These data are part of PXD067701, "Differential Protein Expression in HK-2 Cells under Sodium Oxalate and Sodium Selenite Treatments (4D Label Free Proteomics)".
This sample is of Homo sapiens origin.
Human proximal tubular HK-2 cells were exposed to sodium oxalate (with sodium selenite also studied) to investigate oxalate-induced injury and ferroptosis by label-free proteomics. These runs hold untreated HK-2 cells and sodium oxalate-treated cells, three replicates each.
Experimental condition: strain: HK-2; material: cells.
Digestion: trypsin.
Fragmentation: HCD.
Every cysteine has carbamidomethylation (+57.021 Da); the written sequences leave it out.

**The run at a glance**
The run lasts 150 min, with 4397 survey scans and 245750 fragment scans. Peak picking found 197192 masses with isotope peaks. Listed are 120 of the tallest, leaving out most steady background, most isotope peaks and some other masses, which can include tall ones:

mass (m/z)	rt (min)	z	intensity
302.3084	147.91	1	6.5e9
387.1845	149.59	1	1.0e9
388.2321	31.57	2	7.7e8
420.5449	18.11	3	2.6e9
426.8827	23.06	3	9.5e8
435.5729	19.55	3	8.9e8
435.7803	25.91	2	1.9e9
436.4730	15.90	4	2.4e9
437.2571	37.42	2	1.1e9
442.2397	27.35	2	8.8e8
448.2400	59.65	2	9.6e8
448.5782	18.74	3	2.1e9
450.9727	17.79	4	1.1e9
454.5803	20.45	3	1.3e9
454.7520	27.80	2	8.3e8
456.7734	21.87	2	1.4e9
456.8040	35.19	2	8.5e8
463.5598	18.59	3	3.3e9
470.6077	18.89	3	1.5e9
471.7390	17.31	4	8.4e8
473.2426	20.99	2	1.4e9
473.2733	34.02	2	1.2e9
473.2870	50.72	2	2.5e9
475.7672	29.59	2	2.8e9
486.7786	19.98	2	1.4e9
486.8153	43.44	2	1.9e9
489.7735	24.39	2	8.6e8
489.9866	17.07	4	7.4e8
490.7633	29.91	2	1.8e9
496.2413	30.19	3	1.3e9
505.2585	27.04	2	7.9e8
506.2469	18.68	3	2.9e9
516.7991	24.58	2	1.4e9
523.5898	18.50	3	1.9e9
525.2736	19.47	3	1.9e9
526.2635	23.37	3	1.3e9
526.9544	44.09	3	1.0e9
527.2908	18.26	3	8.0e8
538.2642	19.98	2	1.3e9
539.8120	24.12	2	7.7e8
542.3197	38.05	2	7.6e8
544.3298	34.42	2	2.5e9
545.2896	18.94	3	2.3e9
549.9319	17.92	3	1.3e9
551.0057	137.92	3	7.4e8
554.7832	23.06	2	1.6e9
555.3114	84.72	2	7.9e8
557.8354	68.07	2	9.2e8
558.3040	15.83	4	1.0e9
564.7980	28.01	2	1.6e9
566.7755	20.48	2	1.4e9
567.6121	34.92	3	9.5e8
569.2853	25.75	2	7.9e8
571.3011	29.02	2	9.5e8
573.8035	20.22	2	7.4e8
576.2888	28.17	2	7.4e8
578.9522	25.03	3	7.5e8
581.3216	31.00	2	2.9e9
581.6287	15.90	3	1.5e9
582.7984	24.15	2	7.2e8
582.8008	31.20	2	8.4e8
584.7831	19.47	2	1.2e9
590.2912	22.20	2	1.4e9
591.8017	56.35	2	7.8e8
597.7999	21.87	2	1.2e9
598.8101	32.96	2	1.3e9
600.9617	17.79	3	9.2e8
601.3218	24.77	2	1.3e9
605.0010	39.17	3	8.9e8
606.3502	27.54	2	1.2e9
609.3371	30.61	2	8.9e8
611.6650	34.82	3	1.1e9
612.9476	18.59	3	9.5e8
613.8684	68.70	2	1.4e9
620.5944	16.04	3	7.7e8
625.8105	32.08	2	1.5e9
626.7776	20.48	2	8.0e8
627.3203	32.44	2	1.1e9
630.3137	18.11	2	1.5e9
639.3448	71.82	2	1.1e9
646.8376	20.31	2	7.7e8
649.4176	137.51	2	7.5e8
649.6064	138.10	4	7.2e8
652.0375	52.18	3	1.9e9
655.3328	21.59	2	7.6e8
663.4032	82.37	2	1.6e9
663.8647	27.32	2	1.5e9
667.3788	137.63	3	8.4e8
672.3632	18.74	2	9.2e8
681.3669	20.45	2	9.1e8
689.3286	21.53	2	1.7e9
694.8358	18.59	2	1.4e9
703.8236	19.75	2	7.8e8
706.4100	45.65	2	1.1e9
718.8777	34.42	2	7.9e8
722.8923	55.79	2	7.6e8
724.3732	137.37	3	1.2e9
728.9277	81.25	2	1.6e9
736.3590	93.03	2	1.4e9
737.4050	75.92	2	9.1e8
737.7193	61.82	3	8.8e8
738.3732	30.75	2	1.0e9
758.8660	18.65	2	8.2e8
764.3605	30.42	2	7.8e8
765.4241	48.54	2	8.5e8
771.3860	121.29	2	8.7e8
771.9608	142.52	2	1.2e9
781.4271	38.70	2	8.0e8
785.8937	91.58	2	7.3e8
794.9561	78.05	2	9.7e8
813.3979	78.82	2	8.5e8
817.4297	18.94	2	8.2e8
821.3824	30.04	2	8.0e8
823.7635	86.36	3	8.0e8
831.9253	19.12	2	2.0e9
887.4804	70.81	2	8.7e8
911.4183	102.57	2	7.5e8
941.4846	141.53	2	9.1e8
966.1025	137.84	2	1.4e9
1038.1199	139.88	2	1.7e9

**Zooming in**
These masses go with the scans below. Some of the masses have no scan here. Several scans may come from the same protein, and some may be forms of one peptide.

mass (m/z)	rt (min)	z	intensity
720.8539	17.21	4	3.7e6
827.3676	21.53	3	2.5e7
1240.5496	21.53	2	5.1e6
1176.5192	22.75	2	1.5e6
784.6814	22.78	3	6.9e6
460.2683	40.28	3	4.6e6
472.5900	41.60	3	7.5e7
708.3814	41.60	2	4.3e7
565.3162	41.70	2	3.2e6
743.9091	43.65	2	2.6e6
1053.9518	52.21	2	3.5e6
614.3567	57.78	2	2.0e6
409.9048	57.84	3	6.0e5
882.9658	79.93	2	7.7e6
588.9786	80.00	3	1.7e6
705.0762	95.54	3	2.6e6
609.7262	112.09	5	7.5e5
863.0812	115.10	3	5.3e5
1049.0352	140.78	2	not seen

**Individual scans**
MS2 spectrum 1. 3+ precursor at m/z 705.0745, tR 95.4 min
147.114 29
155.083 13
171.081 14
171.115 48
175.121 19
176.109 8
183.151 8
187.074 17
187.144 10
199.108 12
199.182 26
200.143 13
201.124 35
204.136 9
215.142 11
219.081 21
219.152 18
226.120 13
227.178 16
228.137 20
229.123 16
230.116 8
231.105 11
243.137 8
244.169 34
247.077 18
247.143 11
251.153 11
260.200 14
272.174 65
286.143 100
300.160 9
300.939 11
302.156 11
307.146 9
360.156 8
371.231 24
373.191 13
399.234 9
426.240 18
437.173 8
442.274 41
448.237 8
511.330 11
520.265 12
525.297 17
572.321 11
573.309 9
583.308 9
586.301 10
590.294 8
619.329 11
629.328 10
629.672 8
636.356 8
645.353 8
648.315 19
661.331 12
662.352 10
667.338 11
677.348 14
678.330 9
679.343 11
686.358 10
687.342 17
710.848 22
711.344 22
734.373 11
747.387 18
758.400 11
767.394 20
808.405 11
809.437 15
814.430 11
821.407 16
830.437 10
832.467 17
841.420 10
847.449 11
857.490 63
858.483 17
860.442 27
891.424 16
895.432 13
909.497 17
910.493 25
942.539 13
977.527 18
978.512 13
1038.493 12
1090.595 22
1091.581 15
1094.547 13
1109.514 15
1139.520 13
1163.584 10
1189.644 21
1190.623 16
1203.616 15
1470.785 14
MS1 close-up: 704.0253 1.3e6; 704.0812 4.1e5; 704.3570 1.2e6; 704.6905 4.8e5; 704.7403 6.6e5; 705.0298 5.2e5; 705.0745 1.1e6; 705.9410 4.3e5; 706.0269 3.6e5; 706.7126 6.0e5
Peak annotations: y(1) +K (147.114), y(2) +P (244.169), y(5) +PGL (511.330), y(9) (977.527), y(16)²⁺ (857.490), b(2) +GL (171.115), b(3) +D (286.143), b(4) +I (399.234), a(4) (371.231), internal PTVQ (426.240)
Call: GLDIPTVQVVINHNTPGLPK picked at isotope +1
Posterior probability: 0.70
From: Probable ATP-dependent RNA helicase DDX49 (DDX49, Q9Y6V7), if the peptide is right

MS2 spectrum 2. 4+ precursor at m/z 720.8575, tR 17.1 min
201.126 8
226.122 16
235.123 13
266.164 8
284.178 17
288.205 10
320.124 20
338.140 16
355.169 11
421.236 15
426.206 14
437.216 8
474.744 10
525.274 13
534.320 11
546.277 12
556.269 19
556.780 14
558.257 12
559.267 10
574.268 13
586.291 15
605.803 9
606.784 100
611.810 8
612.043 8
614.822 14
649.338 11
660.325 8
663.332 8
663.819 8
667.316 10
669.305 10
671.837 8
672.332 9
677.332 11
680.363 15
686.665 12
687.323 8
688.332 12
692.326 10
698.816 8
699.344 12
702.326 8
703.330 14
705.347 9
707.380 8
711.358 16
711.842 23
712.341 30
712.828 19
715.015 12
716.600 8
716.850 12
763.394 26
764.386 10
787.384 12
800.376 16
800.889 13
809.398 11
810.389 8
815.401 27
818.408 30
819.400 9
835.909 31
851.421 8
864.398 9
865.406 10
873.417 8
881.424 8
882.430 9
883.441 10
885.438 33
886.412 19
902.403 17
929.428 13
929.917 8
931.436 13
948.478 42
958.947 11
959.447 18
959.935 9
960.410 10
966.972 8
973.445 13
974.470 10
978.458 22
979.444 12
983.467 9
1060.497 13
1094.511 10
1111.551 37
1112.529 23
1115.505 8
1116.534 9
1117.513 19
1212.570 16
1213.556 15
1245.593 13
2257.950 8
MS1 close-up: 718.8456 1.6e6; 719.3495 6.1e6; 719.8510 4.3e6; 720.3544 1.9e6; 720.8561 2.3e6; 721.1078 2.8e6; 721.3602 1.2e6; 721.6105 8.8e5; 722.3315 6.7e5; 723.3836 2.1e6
Peak annotations: y(2) +HK (284.178), y(3) +H (421.236), y(4) +I (534.320), y(5) +D (649.338), y(6) +N (763.394), y(8) +GQ (948.478), y(8)²⁺ (474.744), y(9) +Y (1111.551), y(9)²⁺ (556.269), y(10)²⁺ +V (605.803), y(14)²⁺ (818.408), y(15)²⁺ +K (882.430), y(18)³⁺ +ASG (660.325), y(23)³⁺ (815.401), b(3) +SSY (338.140), b(5) +VH (574.268), b(8) +GGV (787.384), b(9) +D (902.403), b(10) +A (973.445), b(11) +S (1060.497), b(12) +G (1117.513), b(13) +K (1245.593), b(14)²⁺ +P (671.837), b(16)²⁺ +QE (800.376), b(17)²⁺ +A (835.909), b(18)²⁺ +V (885.438), b(19)²⁺ +Y (966.972), b(22)²⁺ +GQN (1116.534), y(2)-H2O (266.164), y(7)-H2O (873.417), y(7)-H2O²⁺ (437.216), y(8)-NH3 (931.436), y(9)-NH3 (1094.511), y(14)-H2O²⁺ (809.398), b(3)-H2O (320.124), p-NH3⁴⁺ (716.600), internal PQEAV (525.274), p-NH3⁴⁺ 13C (716.850)
Call: SSYVHGGVDASGKPQEAVYGQNDIHHK
Posterior probability: 0.99
From: Ras GTPase-activating protein-binding protein 2 (G3BP2, Q9UN86)

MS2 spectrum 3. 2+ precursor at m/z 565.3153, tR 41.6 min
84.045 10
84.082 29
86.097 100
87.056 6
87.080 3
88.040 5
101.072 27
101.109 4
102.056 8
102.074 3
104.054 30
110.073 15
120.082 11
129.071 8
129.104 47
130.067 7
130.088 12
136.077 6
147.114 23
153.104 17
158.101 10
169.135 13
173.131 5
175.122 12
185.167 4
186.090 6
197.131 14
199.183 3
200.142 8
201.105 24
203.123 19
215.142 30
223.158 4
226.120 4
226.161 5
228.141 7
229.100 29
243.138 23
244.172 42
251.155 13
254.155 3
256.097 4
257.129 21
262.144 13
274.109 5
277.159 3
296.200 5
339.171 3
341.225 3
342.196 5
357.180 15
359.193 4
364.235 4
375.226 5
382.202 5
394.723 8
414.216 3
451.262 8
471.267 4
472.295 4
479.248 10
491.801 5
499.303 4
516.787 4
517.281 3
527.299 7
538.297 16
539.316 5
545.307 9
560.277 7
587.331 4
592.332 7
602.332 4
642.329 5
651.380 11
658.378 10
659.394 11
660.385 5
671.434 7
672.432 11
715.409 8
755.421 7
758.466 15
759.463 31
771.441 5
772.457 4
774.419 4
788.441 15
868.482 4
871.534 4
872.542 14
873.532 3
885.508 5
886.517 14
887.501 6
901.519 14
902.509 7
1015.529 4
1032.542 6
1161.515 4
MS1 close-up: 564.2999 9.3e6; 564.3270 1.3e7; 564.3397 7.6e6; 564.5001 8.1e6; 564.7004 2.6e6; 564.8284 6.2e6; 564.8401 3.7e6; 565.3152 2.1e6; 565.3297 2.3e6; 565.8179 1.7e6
Peak annotations: y(1) +K (147.114), y(2) +D (262.144), y(3) +L (375.226), y(4) +Y (538.297), y(5) +I (651.380), y(6) +H (788.441), y(6)²⁺ (394.723), y(7) +I (901.519), y(7)²⁺ (451.262), y(8) +M (1032.542), y(8)²⁺ (516.787), b(2) +PM (229.100), b(4) +IH (479.248), b(5) +I (592.332), b(7) +YL (868.482), y(1)-H2O (129.104), y(1)-NH3 (130.088), y(8)-NH3 (1015.529), a(2) (201.105), internal IHI (364.235), internal HIY (414.216), internal IHIY (527.299), imm(K-NH3) (84.082), imm(L/I) (86.097), imm(D) (88.040), imm(K) (101.109), imm(M) (104.054), imm(H) (110.073), imm(Y) (136.077)
Call: PMIHIYLDK
Posterior probability: 0.99
From: RNA-binding protein EWS (EWSR1, Q01844)

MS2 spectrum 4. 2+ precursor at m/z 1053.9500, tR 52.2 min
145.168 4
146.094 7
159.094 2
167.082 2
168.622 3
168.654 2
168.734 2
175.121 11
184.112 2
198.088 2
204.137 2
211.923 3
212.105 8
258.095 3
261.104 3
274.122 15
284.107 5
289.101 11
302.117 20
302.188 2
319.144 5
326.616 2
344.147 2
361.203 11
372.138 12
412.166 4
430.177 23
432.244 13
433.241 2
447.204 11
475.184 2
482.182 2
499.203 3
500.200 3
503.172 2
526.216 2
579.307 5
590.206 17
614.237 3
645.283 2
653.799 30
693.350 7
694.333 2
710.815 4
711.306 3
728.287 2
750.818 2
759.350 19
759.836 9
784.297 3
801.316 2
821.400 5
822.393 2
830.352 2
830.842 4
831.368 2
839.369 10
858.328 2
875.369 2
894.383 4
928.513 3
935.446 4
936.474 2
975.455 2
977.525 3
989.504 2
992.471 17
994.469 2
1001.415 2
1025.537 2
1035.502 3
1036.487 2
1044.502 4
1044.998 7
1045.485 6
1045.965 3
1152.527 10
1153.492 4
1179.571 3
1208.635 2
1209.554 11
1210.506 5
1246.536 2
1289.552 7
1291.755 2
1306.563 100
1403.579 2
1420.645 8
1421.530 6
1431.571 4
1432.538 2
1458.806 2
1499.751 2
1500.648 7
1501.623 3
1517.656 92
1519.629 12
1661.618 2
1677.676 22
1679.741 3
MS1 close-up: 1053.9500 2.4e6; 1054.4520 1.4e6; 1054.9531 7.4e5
Peak annotations: y(1) +R (175.121), y(2) +W (361.203), y(3) +A (432.244), y(4) +F (579.307), y(5) +N (693.350), y(6) +Q (821.400), y(7) +N (935.446), y(8) +G (992.471), y(9) +C (1152.527), y(11) +PG (1306.563), y(11)²⁺ (653.799), y(12) +N (1420.645), y(12)²⁺ (710.815), y(13) +P (1517.656), y(13)²⁺ (759.350), y(14) +C (1677.676), y(14)²⁺ (839.369), b(2) +DW (302.117), b(3) +Q (430.177), b(4) +C (590.206), b(6) +PN (801.316), y(8)-NH3 (975.455), y(11)-NH3 (1289.552), y(11)-NH3²⁺ (645.283), y(12)-NH3 (1403.579), y(13)-NH3 (1500.648), y(13)-NH3²⁺ (750.818), y(14)-NH3²⁺ (830.842), b(2)-H2O (284.107), b(3)-H2O (412.166), a(2) (274.122), internal PN (212.105), internal QC-CO (261.104), internal QC (289.101), internal CPN (372.138), internal PGCGNQ (614.237), imm(W) (159.094)
Call: DWQCPNPGCGNQNFAWR
Posterior probability: 0.99
From: RNA-binding protein EWS (EWSR1, Q01844)

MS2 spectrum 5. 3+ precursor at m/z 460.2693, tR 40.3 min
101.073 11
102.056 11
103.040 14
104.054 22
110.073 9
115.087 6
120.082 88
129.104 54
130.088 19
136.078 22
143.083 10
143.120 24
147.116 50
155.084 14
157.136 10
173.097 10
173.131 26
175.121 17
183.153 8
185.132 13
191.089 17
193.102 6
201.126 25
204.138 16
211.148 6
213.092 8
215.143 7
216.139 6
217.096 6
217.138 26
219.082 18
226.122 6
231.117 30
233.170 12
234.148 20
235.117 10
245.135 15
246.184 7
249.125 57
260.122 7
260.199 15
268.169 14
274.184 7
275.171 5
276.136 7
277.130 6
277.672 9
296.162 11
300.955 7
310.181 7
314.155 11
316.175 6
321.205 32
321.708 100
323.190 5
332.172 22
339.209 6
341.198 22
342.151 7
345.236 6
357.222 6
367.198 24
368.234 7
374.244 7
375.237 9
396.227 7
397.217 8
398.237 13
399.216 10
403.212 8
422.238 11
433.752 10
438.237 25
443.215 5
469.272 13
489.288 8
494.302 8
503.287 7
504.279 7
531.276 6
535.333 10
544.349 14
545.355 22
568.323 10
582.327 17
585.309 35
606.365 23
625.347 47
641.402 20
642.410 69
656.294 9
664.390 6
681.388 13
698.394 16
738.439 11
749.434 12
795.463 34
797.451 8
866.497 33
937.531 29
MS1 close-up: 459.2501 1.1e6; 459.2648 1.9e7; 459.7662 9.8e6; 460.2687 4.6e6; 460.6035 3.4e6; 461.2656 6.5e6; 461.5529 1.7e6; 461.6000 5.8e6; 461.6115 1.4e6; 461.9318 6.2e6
Peak annotations: y(2) +YK (310.181), y(3) +G (367.198), y(4) +A (438.237), y(5) +F (585.309), y(6) +L (698.394), y(7) +V (797.451), b(5) (582.327), b(6) +V (681.388), b(6)²⁺ (341.198), y(1)-H2O (129.104), y(1)-NH3 (130.088), b(3)-H2O (339.209), imm(Q) (101.073), imm(F) (120.082), imm(Y) (136.078)
Call: LKDPQVLFAGYK
Posterior probability: 0.95
From: DNA-directed RNA polymerase II subunit RPB11-a (POLR2J, P52435) (or a close relative)

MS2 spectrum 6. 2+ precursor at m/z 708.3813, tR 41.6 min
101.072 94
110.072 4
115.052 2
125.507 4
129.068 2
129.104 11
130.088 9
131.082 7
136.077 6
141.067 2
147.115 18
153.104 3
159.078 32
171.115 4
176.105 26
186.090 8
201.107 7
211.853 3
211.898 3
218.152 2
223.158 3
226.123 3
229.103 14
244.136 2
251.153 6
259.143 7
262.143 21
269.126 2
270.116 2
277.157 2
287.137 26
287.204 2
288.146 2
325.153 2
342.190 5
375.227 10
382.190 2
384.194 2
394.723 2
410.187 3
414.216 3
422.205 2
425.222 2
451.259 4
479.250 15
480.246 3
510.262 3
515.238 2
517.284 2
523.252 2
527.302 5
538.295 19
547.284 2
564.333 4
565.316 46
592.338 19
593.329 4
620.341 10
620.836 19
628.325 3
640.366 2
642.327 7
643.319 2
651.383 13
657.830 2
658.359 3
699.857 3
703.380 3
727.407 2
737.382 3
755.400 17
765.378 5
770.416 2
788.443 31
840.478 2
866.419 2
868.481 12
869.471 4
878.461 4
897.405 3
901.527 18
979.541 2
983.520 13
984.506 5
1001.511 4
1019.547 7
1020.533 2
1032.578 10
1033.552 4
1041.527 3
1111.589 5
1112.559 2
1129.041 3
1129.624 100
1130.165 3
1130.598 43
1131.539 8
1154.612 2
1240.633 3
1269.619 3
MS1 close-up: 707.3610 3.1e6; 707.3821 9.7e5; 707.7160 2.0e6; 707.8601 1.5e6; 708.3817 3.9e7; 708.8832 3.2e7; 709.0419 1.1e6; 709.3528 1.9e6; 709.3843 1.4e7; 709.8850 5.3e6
Compared with scan 3, this peptide measures about 286.13 Da heavier. Shared peaks include scan 3's y(2), y(3), y(4), y(5), y(6), y(6)²⁺, y(7) and y(7)²⁺. Shifted by that mass: that scan's b(2) to 515.238 (b(5) here), b(4) to 765.378 (b(7) here), b(5) to 878.461 (b(8) here), b(7) to 1154.612 (b(10) here).
Peak annotations: y(1) +K (147.115), y(2) +D (262.143), y(3) +L (375.227), y(4) +Y (538.295), y(5) +I (651.383), y(6) +H (788.443), y(6)²⁺ (394.723), y(7) +I (901.527), y(7)²⁺ (451.259), y(8) +M (1032.578), y(9) +P (1129.624), y(9)²⁺ (565.316), b(2) +TG (159.078), b(3) +Q (287.137), b(4) +P (384.194), b(5) +M (515.238), b(6) +I (628.325), b(7) +H (765.378), b(8) +I (878.461), b(9) +Y (1041.527), b(10) +L (1154.612), b(11) +D (1269.619), y(1)-H2O (129.104), y(1)-NH3 (130.088), y(2)-H2O (244.136), y(6)-H2O (770.416), y(9)-H2O (1111.589), y(10)-NH3 (1240.633), y(10)-H2O²⁺ (620.341), y(10)-NH3²⁺ (620.836), b(2)-H2O (141.067), b(3)-H2O (269.126), b(3)-NH3 (270.116), a(2) (131.082), a(3) (259.143), a(7) (737.382), p-NH3²⁺ (699.857), internal GQ (186.090), internal PM-CO (201.107), internal IH-CO (223.158), internal QP (226.123), internal PM (229.103), internal IH (251.153), internal IY (277.157), internal PMI (342.190), internal HIY (414.216), internal PMIH (479.250), internal IHIY (527.302), internal PMIHI (592.338), internal PMIHIY (755.400), imm(Q) (101.072), imm(H) (110.072), imm(Y) (136.077)
Call: TGQPMIHIYLDK
Posterior probability: 0.99
From: RNA-binding protein EWS (EWSR1, Q01844)

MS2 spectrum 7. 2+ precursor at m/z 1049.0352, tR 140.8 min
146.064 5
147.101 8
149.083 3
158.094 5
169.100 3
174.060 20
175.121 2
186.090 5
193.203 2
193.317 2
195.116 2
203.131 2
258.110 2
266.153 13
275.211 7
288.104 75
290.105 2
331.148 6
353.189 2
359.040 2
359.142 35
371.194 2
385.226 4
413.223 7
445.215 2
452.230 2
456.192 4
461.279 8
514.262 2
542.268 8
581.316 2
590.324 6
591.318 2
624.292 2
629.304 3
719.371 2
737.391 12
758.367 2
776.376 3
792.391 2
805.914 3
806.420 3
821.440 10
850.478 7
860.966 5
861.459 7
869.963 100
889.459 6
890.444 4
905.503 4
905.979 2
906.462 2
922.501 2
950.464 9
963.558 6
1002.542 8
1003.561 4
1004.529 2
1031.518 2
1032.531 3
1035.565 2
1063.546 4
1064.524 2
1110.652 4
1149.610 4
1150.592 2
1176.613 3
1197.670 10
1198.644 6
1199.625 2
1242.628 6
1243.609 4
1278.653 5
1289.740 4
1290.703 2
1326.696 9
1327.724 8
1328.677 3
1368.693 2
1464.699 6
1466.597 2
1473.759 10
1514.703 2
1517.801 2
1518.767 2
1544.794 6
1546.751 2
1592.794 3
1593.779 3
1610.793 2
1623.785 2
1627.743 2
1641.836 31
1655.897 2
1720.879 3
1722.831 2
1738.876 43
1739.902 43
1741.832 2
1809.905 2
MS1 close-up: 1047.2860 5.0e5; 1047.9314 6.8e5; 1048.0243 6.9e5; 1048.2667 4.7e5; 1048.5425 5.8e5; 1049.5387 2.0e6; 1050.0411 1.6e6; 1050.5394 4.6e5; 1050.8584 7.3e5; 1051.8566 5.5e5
Peak annotations: y(2) +KK (275.211), y(4) +GE (461.279), y(5) +E (590.324), y(6) +F (737.391), y(7) +L (850.478), y(8) +L (963.558), y(9) +F (1110.652), y(10) +S (1197.670), y(11) +E (1326.696), y(12) +F (1473.759), y(13) +A (1544.794), y(14) +P (1641.836), y(14)²⁺ (821.440), y(15) +P (1738.876), y(15)²⁺ (869.963), b(1) +[+42.0106]-M (174.060), b(2) +N (288.104), b(3) +A (359.142), b(4) +P (456.192), b(6) +PA (624.292), y(6)-H2O (719.371), y(15)-H2O (1720.879), y(15)-H2O²⁺ (860.966), y(15)-NH3²⁺ (861.459), a(1) (146.064), a(3) (331.148), internal NA-CO (158.094), internal AP (169.100), internal NA (186.090), internal PP (195.116), internal APP (266.153), internal PPAF (413.223), internal PAFE (445.215), internal PPAFE (542.268), internal PPAFES (629.304)
Call: [+42.0106]-MNAPPAFESFLLFEGEKK
Posterior probability: 0.99
From: DNA-directed RNA polymerase II subunit RPB11-a (POLR2J, P52435)

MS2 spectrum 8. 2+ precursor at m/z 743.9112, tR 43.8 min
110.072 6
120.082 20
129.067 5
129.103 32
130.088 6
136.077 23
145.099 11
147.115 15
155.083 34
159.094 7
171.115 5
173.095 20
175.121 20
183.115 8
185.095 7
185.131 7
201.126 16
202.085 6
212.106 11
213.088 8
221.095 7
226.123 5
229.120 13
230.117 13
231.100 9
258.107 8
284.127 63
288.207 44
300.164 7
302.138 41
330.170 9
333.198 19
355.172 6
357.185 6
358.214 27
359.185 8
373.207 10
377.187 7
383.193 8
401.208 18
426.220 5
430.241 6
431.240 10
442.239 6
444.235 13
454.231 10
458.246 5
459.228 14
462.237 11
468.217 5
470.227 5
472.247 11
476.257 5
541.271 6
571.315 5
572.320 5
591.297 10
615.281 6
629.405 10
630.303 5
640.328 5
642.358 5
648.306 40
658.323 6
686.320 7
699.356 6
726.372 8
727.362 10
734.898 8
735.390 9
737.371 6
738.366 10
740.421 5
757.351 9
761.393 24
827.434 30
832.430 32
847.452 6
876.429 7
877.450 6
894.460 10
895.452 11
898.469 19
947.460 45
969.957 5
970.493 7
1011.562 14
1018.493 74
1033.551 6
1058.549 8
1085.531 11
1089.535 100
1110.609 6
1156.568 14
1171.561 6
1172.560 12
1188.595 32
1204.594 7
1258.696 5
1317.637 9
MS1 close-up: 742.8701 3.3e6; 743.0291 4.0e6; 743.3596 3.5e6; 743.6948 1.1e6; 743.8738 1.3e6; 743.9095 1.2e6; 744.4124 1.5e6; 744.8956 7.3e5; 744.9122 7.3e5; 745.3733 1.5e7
Peak annotations: y(1) +K (147.115), y(3) +PN (358.214), y(8) (827.434), y(9) +A (898.469), y(10) +L (1011.562), b(2) +QT (230.117), b(3) +F (377.187), b(4) +V (476.257), y(1)-H2O (129.103), y(1)-NH3 (130.088), y(7)-NH3²⁺ (357.185), b(2)-H2O (212.106), b(2)-NH3 (213.088), b(4)-H2O (458.246), b(4)-NH3 (459.228), b(5)-NH3 (572.320), b(6)-H2O (642.358), p-H2O²⁺ (734.898), p-NH3²⁺ (735.390), imm(F) (120.082)
Call: QTFVLAPEGSVPNK
Posterior probability: 0.99
From: Ras GTPase-activating protein-binding protein 2 (G3BP2, Q9UN86)

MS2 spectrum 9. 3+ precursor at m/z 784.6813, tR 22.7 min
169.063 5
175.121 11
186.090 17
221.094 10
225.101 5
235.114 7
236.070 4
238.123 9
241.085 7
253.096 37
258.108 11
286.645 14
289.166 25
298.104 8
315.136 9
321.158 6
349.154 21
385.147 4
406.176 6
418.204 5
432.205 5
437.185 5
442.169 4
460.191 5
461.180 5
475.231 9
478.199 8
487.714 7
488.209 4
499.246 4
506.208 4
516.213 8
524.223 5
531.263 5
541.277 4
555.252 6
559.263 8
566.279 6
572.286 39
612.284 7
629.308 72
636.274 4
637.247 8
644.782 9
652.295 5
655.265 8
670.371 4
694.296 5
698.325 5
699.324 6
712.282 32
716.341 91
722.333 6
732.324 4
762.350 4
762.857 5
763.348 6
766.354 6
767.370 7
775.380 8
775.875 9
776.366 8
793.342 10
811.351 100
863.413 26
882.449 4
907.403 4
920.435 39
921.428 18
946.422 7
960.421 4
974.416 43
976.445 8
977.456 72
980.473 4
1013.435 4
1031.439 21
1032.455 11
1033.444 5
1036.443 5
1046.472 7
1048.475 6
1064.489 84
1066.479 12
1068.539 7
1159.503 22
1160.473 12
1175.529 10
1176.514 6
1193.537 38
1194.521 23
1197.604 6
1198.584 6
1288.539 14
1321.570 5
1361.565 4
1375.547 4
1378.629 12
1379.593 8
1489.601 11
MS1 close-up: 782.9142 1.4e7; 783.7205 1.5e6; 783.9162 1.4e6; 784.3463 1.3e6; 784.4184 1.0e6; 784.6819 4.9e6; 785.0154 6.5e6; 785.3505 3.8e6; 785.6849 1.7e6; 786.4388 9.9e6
Peak annotations: y(1) +R (175.121), y(2) +N (289.166), y(3) +E (418.204), y(4) +G (475.231), y(4)²⁺ (238.123), y(5) +P (572.286), y(5)²⁺ (286.645), y(6) +G (629.308), y(7) +S (716.341), y(8) +F (863.413), y(8)²⁺ (432.205), y(9) +G (920.435), y(10) +G (977.456), y(11) +S (1064.489), y(12) +E (1193.537), y(14) +GQ (1378.629), b(2) +DH (253.096), b(4) +PS (437.185), b(5) +S (524.223), b(6) +M (655.265), b(7) +G (712.282), b(8) +V (811.351), b(8)²⁺ (406.176), b(9) +Y (974.416), b(9)²⁺ (487.714), b(10) +G (1031.439), b(11) +Q (1159.503), b(12) +E (1288.539), b(12)²⁺ (644.782), b(15) +SGG (1489.601), y(5)-NH3 (555.252), y(6)-NH3 (612.284), y(7)-H2O (698.325), y(7)-NH3 (699.324), y(10)-NH3 (960.421), y(11)-H2O (1046.472), y(12)-H2O (1175.529), y(12)-NH3 (1176.514), y(13)-H2O²⁺ (652.295), y(15)-H2O²⁺ (762.350), b(5)-H2O (506.208), b(6)-H2O (637.247), b(8)-H2O (793.342), b(10)-H2O (1013.435), a(2) (225.101), a(9) (946.422), internal GQ (186.090), internal YG (221.094), internal GQE (315.136), internal YGQ (349.154), internal PSSMG (460.191), internal YGQE (478.199), internal PSSMGV (559.263), y(15)-H2O²⁺ 13C (762.857)
Call: DHPSSMGVYGQESGGFSGPGENR
Posterior probability: 0.99
From: RNA-binding protein EWS (EWSR1, Q01844)

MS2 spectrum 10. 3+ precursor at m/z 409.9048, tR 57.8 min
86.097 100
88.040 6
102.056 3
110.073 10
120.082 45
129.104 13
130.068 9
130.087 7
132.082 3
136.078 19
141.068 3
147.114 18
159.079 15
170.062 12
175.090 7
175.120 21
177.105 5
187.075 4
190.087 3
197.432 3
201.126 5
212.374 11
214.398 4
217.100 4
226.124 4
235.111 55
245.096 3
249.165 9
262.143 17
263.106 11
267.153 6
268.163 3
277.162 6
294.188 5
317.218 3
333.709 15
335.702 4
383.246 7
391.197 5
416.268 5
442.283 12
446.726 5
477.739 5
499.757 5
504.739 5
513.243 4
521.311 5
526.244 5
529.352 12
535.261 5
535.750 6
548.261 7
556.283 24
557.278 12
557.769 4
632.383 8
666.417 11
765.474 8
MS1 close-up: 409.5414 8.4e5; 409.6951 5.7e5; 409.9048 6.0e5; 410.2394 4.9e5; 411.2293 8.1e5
Peak annotations: y(1) +R (175.120), y(3) +IQ (416.268), y(4) +L (529.352), y(5) +H (666.417), y(5)²⁺ (333.709), y(6) +V (765.474), y(6)²⁺ (383.246), y(8)²⁺ +YL (521.311), b(2) +DA (187.075), a(1) (88.040), a(2) (159.079), imm(L/I) (86.097), imm(H) (110.073), imm(Y) (136.078)
Call: DAYLVHLIQR
Posterior probability: 0.98
From: Probable ATP-dependent RNA helicase DDX49 (DDX49, Q9Y6V7)

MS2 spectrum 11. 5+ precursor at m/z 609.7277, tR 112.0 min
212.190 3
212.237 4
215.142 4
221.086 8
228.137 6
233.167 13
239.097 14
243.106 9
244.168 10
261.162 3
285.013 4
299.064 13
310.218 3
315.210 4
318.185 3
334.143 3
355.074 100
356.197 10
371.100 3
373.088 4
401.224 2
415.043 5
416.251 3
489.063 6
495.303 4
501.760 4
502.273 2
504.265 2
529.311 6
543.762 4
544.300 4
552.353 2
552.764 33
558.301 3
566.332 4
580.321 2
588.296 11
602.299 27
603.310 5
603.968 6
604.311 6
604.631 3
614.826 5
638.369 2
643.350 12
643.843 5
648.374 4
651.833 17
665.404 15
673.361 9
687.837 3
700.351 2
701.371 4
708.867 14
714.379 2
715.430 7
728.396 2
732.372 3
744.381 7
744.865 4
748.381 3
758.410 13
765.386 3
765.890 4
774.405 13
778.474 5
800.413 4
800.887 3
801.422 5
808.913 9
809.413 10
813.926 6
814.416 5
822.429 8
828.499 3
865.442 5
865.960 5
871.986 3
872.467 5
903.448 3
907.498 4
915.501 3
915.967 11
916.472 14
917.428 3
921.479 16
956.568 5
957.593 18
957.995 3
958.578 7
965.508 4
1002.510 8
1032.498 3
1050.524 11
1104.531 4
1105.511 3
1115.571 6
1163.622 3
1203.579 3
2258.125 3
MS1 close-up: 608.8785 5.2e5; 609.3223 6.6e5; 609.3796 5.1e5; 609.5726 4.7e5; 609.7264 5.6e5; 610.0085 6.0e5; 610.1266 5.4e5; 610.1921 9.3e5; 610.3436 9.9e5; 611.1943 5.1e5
Peak annotations: y(4) (529.311), y(6) +GQ (714.379), y(7) +S (801.422), y(7)²⁺ (401.224), y(9) +SN (1002.510), y(9)²⁺ (501.760), y(10) +L (1115.571), y(10)²⁺ (558.301), y(11)²⁺ +L (614.826), y(12)²⁺ +G (643.350), y(13)²⁺ +M (708.867), y(14)²⁺ +V (758.410), y(15)²⁺ +Q (822.429), y(16)²⁺ +V (871.986), b(11) (1104.531), b(11)²⁺ (552.764), b(12) +V (1203.579), b(12)²⁺ (602.299), b(13)²⁺ +V (651.833), b(14)²⁺ +V (701.371), b(15)²⁺ +Q (765.386), b(19)²⁺ (965.508), y(13)-NH3²⁺ (700.351), y(15)-NH3²⁺ (813.926), b(11)-H2O²⁺ (543.762), b(15)²⁺ 13C (765.890)
Call: HVDAHATLSDGVVVQVMGLLSNSGQPERK
Posterior probability: 0.90
From: Ras GTPase-activating protein-binding protein 2 (G3BP2, Q9UN86)

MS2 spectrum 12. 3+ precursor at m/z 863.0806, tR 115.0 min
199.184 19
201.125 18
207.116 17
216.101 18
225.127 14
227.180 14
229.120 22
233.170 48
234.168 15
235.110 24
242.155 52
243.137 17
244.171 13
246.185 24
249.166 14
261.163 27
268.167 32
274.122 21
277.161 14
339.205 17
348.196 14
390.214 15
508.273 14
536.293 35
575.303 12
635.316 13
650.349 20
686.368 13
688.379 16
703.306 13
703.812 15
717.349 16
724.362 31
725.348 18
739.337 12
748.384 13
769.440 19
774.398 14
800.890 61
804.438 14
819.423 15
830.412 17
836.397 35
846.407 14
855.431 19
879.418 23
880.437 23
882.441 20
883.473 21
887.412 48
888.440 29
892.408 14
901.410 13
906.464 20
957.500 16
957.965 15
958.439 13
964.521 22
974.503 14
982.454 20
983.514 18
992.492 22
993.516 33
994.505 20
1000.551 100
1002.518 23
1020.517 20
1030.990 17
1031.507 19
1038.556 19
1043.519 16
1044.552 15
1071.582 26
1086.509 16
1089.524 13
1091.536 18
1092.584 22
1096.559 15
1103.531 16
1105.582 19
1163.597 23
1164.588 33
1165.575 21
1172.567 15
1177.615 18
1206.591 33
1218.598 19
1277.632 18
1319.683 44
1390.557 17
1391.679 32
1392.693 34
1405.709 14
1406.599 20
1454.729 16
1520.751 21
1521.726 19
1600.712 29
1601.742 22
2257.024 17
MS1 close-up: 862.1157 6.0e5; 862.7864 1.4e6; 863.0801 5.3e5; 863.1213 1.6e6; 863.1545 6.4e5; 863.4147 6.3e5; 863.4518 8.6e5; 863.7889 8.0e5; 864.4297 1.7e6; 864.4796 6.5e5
Peak annotations: y(5) (635.316), y(6) +L (748.384), y(7) +A (819.423), y(8) +S (906.464), y(9) +N (1020.517), y(10) +A (1091.536), y(11) +D (1206.591), y(12) +L (1319.683), b(2) +SF (235.110), b(3) +L (348.196), y(8)-H2O (888.440), y(9)-H2O (1002.518), a(2) (207.116)
Call: SFLADAGYGEQELDANSALMELDK
Posterior probability: 0.90
From: Integrator complex subunit 7 (INTS7, Q9NVH2)

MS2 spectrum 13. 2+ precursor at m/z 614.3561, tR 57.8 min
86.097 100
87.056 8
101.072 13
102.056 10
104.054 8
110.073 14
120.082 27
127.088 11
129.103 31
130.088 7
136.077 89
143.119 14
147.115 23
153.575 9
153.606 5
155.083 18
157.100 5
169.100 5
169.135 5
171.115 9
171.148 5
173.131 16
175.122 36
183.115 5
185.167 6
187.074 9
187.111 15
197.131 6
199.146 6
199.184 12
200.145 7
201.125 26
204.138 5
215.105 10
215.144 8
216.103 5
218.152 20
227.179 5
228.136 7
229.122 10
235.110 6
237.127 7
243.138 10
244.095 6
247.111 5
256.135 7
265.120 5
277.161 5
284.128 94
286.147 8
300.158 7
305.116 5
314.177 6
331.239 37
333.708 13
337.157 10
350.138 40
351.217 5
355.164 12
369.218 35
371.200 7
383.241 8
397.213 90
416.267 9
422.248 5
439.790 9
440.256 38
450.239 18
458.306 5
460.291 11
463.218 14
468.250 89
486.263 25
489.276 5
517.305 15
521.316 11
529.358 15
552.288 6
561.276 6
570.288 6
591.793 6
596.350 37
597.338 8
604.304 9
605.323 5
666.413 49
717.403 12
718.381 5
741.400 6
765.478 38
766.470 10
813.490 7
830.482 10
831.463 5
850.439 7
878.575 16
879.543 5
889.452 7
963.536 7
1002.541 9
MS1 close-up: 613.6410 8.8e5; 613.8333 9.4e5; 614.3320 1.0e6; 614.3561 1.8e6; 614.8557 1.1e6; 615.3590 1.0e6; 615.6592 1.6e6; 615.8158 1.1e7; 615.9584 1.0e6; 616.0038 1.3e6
The same neutral mass as scan 10, at another charge and at about the same time. Recurring here: that scan's y(1), y(3), y(4), y(5), y(5)²⁺, y(6), y(6)²⁺ and y(8)²⁺.
Peak annotations: y(1) +R (175.122), y(3) +IQ (416.267), y(4) +L (529.358), y(5) +H (666.413), y(5)²⁺ (333.708), y(6) +V (765.478), y(6)²⁺ (383.241), y(7) +L (878.575), y(7)²⁺ (439.790), y(8)²⁺ +Y (521.316), b(2) +DA (187.074), b(3) +Y (350.138), b(4) +L (463.218), y(2)-NH3 (286.147), imm(L/I) (86.097), imm(Q) (101.072), imm(H) (110.073), imm(Y) (136.077)
Call: DAYLVHLIQR
Posterior probability: 0.99
From: Probable ATP-dependent RNA helicase DDX49 (DDX49, Q9Y6V7)

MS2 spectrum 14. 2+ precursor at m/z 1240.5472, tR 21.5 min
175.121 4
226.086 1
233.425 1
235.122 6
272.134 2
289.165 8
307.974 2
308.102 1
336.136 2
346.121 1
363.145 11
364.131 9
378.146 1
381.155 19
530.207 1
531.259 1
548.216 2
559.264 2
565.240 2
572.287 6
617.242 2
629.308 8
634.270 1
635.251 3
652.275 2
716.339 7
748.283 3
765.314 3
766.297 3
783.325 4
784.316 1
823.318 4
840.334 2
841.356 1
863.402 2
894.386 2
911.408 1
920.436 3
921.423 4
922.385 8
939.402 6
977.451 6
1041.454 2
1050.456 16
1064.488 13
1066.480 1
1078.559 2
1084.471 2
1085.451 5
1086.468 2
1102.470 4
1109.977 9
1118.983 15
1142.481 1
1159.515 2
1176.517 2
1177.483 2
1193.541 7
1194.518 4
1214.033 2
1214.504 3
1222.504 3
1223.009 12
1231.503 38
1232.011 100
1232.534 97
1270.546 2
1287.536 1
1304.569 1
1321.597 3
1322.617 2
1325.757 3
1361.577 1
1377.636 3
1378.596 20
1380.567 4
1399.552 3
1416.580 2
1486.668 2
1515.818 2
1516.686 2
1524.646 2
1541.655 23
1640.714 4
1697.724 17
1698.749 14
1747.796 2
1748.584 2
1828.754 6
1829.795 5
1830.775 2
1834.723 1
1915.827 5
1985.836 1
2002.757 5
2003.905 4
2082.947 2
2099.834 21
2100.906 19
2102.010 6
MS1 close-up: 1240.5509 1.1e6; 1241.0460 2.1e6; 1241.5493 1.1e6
Relative to scan 9, the neutral mass is about 128.06 Da heavier. Recurring here: that scan's y(5), y(6), y(7), y(8), y(9), y(10), y(11) and y(12). Moved by the same mass: that scan's b(2) to 381.155 (b(3) here), b(4) to 565.240 (b(5) here), b(5) to 652.275 (b(6) here), b(6) to 783.325 (b(7) here), b(7) to 840.334 (b(8) here).
Peak annotations: y(1) +R (175.121), y(2) +N (289.165), y(5) +PGE (572.287), y(6) +G (629.308), y(7) +S (716.339), y(8) +F (863.402), y(9) +G (920.436), y(10) +G (977.451), y(11) +S (1064.488), y(12) +E (1193.541), y(13) +Q (1321.597), y(14) +G (1378.596), y(15) +Y (1541.655), y(16) +V (1640.714), y(17) +G (1697.724), y(19) +SM (1915.827), y(21)²⁺ +PS (1050.456), y(22)²⁺ +H (1118.983), y(23)²⁺ +D (1176.517), b(3) +QDH (381.155), b(5) +PS (565.240), b(6) +S (652.275), b(7) +M (783.325), b(8) +G (840.334), b(9) +V (939.402), b(10) +Y (1102.470), b(12) +GQ (1287.536), b(13) +E (1416.580), y(2)-NH3 (272.134), y(13)-NH3 (1304.569), y(14)-NH3 (1361.577), y(15)-NH3 (1524.646), y(20)-NH3 (1985.836), y(21)-H2O²⁺ (1041.454), y(22)-H2O²⁺ (1109.977), b(2)-H2O (226.086), b(3)-H2O (363.145), b(3)-NH3 (364.131), b(5)-NH3 (548.216), b(6)-H2O (634.270), b(6)-NH3 (635.251), b(7)-H2O (765.314), b(7)-NH3 (766.297), b(8)-NH3 (823.318), b(9)-NH3 (922.385), b(10)-H2O (1084.471), b(10)-NH3 (1085.451), b(11)-NH3 (1142.481), b(12)-NH3 (1270.546), b(13)-NH3 (1399.552), b(18)-NH3 (1834.723), a(9) (911.408), p-H2O²⁺ (1231.503), p-NH3²⁺ (1232.011), internal HP (235.122)
Call: QDHPSSMGVYGQESGGFSGPGENR
Posterior probability: 0.99
From: RNA-binding protein EWS (EWSR1, Q01844)

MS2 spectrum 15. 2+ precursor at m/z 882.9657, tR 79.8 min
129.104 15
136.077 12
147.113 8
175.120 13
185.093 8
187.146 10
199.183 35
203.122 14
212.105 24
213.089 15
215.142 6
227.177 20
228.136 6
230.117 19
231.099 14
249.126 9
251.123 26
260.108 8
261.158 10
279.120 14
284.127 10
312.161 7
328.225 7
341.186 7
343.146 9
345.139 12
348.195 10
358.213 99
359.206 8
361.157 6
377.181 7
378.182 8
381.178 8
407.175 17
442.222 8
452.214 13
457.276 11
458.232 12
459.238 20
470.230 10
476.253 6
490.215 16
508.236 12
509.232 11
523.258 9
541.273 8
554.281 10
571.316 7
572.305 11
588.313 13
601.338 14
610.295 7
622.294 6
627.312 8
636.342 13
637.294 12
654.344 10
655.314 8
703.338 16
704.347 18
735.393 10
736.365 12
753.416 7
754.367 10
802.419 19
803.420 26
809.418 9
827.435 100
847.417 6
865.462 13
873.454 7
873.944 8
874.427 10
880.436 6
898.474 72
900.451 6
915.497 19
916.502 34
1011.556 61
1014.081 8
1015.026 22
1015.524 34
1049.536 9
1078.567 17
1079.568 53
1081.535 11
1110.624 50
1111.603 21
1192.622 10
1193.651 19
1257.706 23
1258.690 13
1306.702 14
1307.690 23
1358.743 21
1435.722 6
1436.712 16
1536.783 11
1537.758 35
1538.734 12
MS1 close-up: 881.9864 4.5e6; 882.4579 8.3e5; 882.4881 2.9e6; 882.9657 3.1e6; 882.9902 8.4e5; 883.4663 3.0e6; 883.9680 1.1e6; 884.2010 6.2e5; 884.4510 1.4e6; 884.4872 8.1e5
Against scan 8, this peptide measures about 278.11 Da heavier. Shared peaks include scan 8's y(1), y(3), y(8), y(9) and y(10). Moved by the same mass: scan 8's b(4) to 754.367 (b(6) here).
Peak annotations: y(1) +K (147.113), y(2) +N (261.158), y(3) +P (358.213), y(4) +V (457.276), y(6) +GS (601.338), y(8) +PE (827.435), y(9) +A (898.474), y(10) +L (1011.556), y(11) +V (1110.624), y(12) +F (1257.706), y(13) +T (1358.743), y(15)²⁺ +MQ (809.418), b(2) +FM (279.120), b(3) +Q (407.175), b(6) +TFV (754.367), y(1)-H2O (129.104), y(3)-NH3 (341.186), y(14)-NH3²⁺ (735.393), b(4)-H2O (490.215), b(5)-H2O (637.294), b(6)-H2O (736.365), a(2) (251.123), internal PEG (284.127), internal MQT-H2O (343.146), internal TFV (348.195), internal MQT (361.157), internal PEGSV (470.230), internal QTFV (476.253)
Call: FMQTFVLAPEGSVPNK
Posterior probability: 0.99
From: Ras GTPase-activating protein-binding protein 2 (G3BP2, Q9UN86)

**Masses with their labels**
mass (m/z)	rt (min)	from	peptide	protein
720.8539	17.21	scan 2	SSYVHGGVDASGKPQEAVYGQNDIHHK	G3BP2
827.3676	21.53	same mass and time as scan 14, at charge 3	QDHPSSMGVYGQESGGFSGPGENR	EWSR1
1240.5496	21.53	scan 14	QDHPSSMGVYGQESGGFSGPGENR	EWSR1
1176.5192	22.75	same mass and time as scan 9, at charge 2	DHPSSMGVYGQESGGFSGPGENR	EWSR1
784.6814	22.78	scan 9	DHPSSMGVYGQESGGFSGPGENR	EWSR1
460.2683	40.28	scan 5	LKDPQVLFAGYK	POLR2J (or a close relative)
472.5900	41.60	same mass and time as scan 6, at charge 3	TGQPMIHIYLDK	EWSR1
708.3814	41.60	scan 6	TGQPMIHIYLDK	EWSR1
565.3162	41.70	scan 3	PMIHIYLDK	EWSR1
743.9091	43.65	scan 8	QTFVLAPEGSVPNK	G3BP2
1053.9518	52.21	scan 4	DWQCPNPGCGNQNFAWR	EWSR1
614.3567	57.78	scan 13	DAYLVHLIQR	DDX49
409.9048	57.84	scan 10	DAYLVHLIQR	DDX49
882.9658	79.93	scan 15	FMQTFVLAPEGSVPNK	G3BP2
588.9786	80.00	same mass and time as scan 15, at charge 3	FMQTFVLAPEGSVPNK	G3BP2
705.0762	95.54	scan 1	GLDIPTVQVVINHNTPGLPK picked at isotope +1 (uncertain)	DDX49, if the peptide is right
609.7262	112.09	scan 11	HVDAHATLSDGVVVQVMGLLSNSGQPERK	G3BP2
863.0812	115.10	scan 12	SFLADAGYGEQELDANSALMELDK	INTS7
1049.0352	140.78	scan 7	[+42.0106]-MNAPPAFESFLLFEGEKK	POLR2J

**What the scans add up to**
- Scans 2, 8, 11 and 15: 4 peptides of Ras GTPase-activating protein-binding protein 2 (G3BP2, Q9UN86). These scans cover residues 38-64 and 79-123 of its 482 residues.
- Scans 3, 4, 6, 9 and 14: 5 peptides of RNA-binding protein EWS (EWSR1, Q01844). These scans cover residues 269-292, 393-404 and 521-537 of its 656 residues.
- Scans 5 and 7: 2 peptides of DNA-directed RNA polymerase II subunit RPB11-a (POLR2J, P52435). These scans cover residues 1-18 and 51-62 of its 117 residues. 1 of the peptides could also come from a close relative.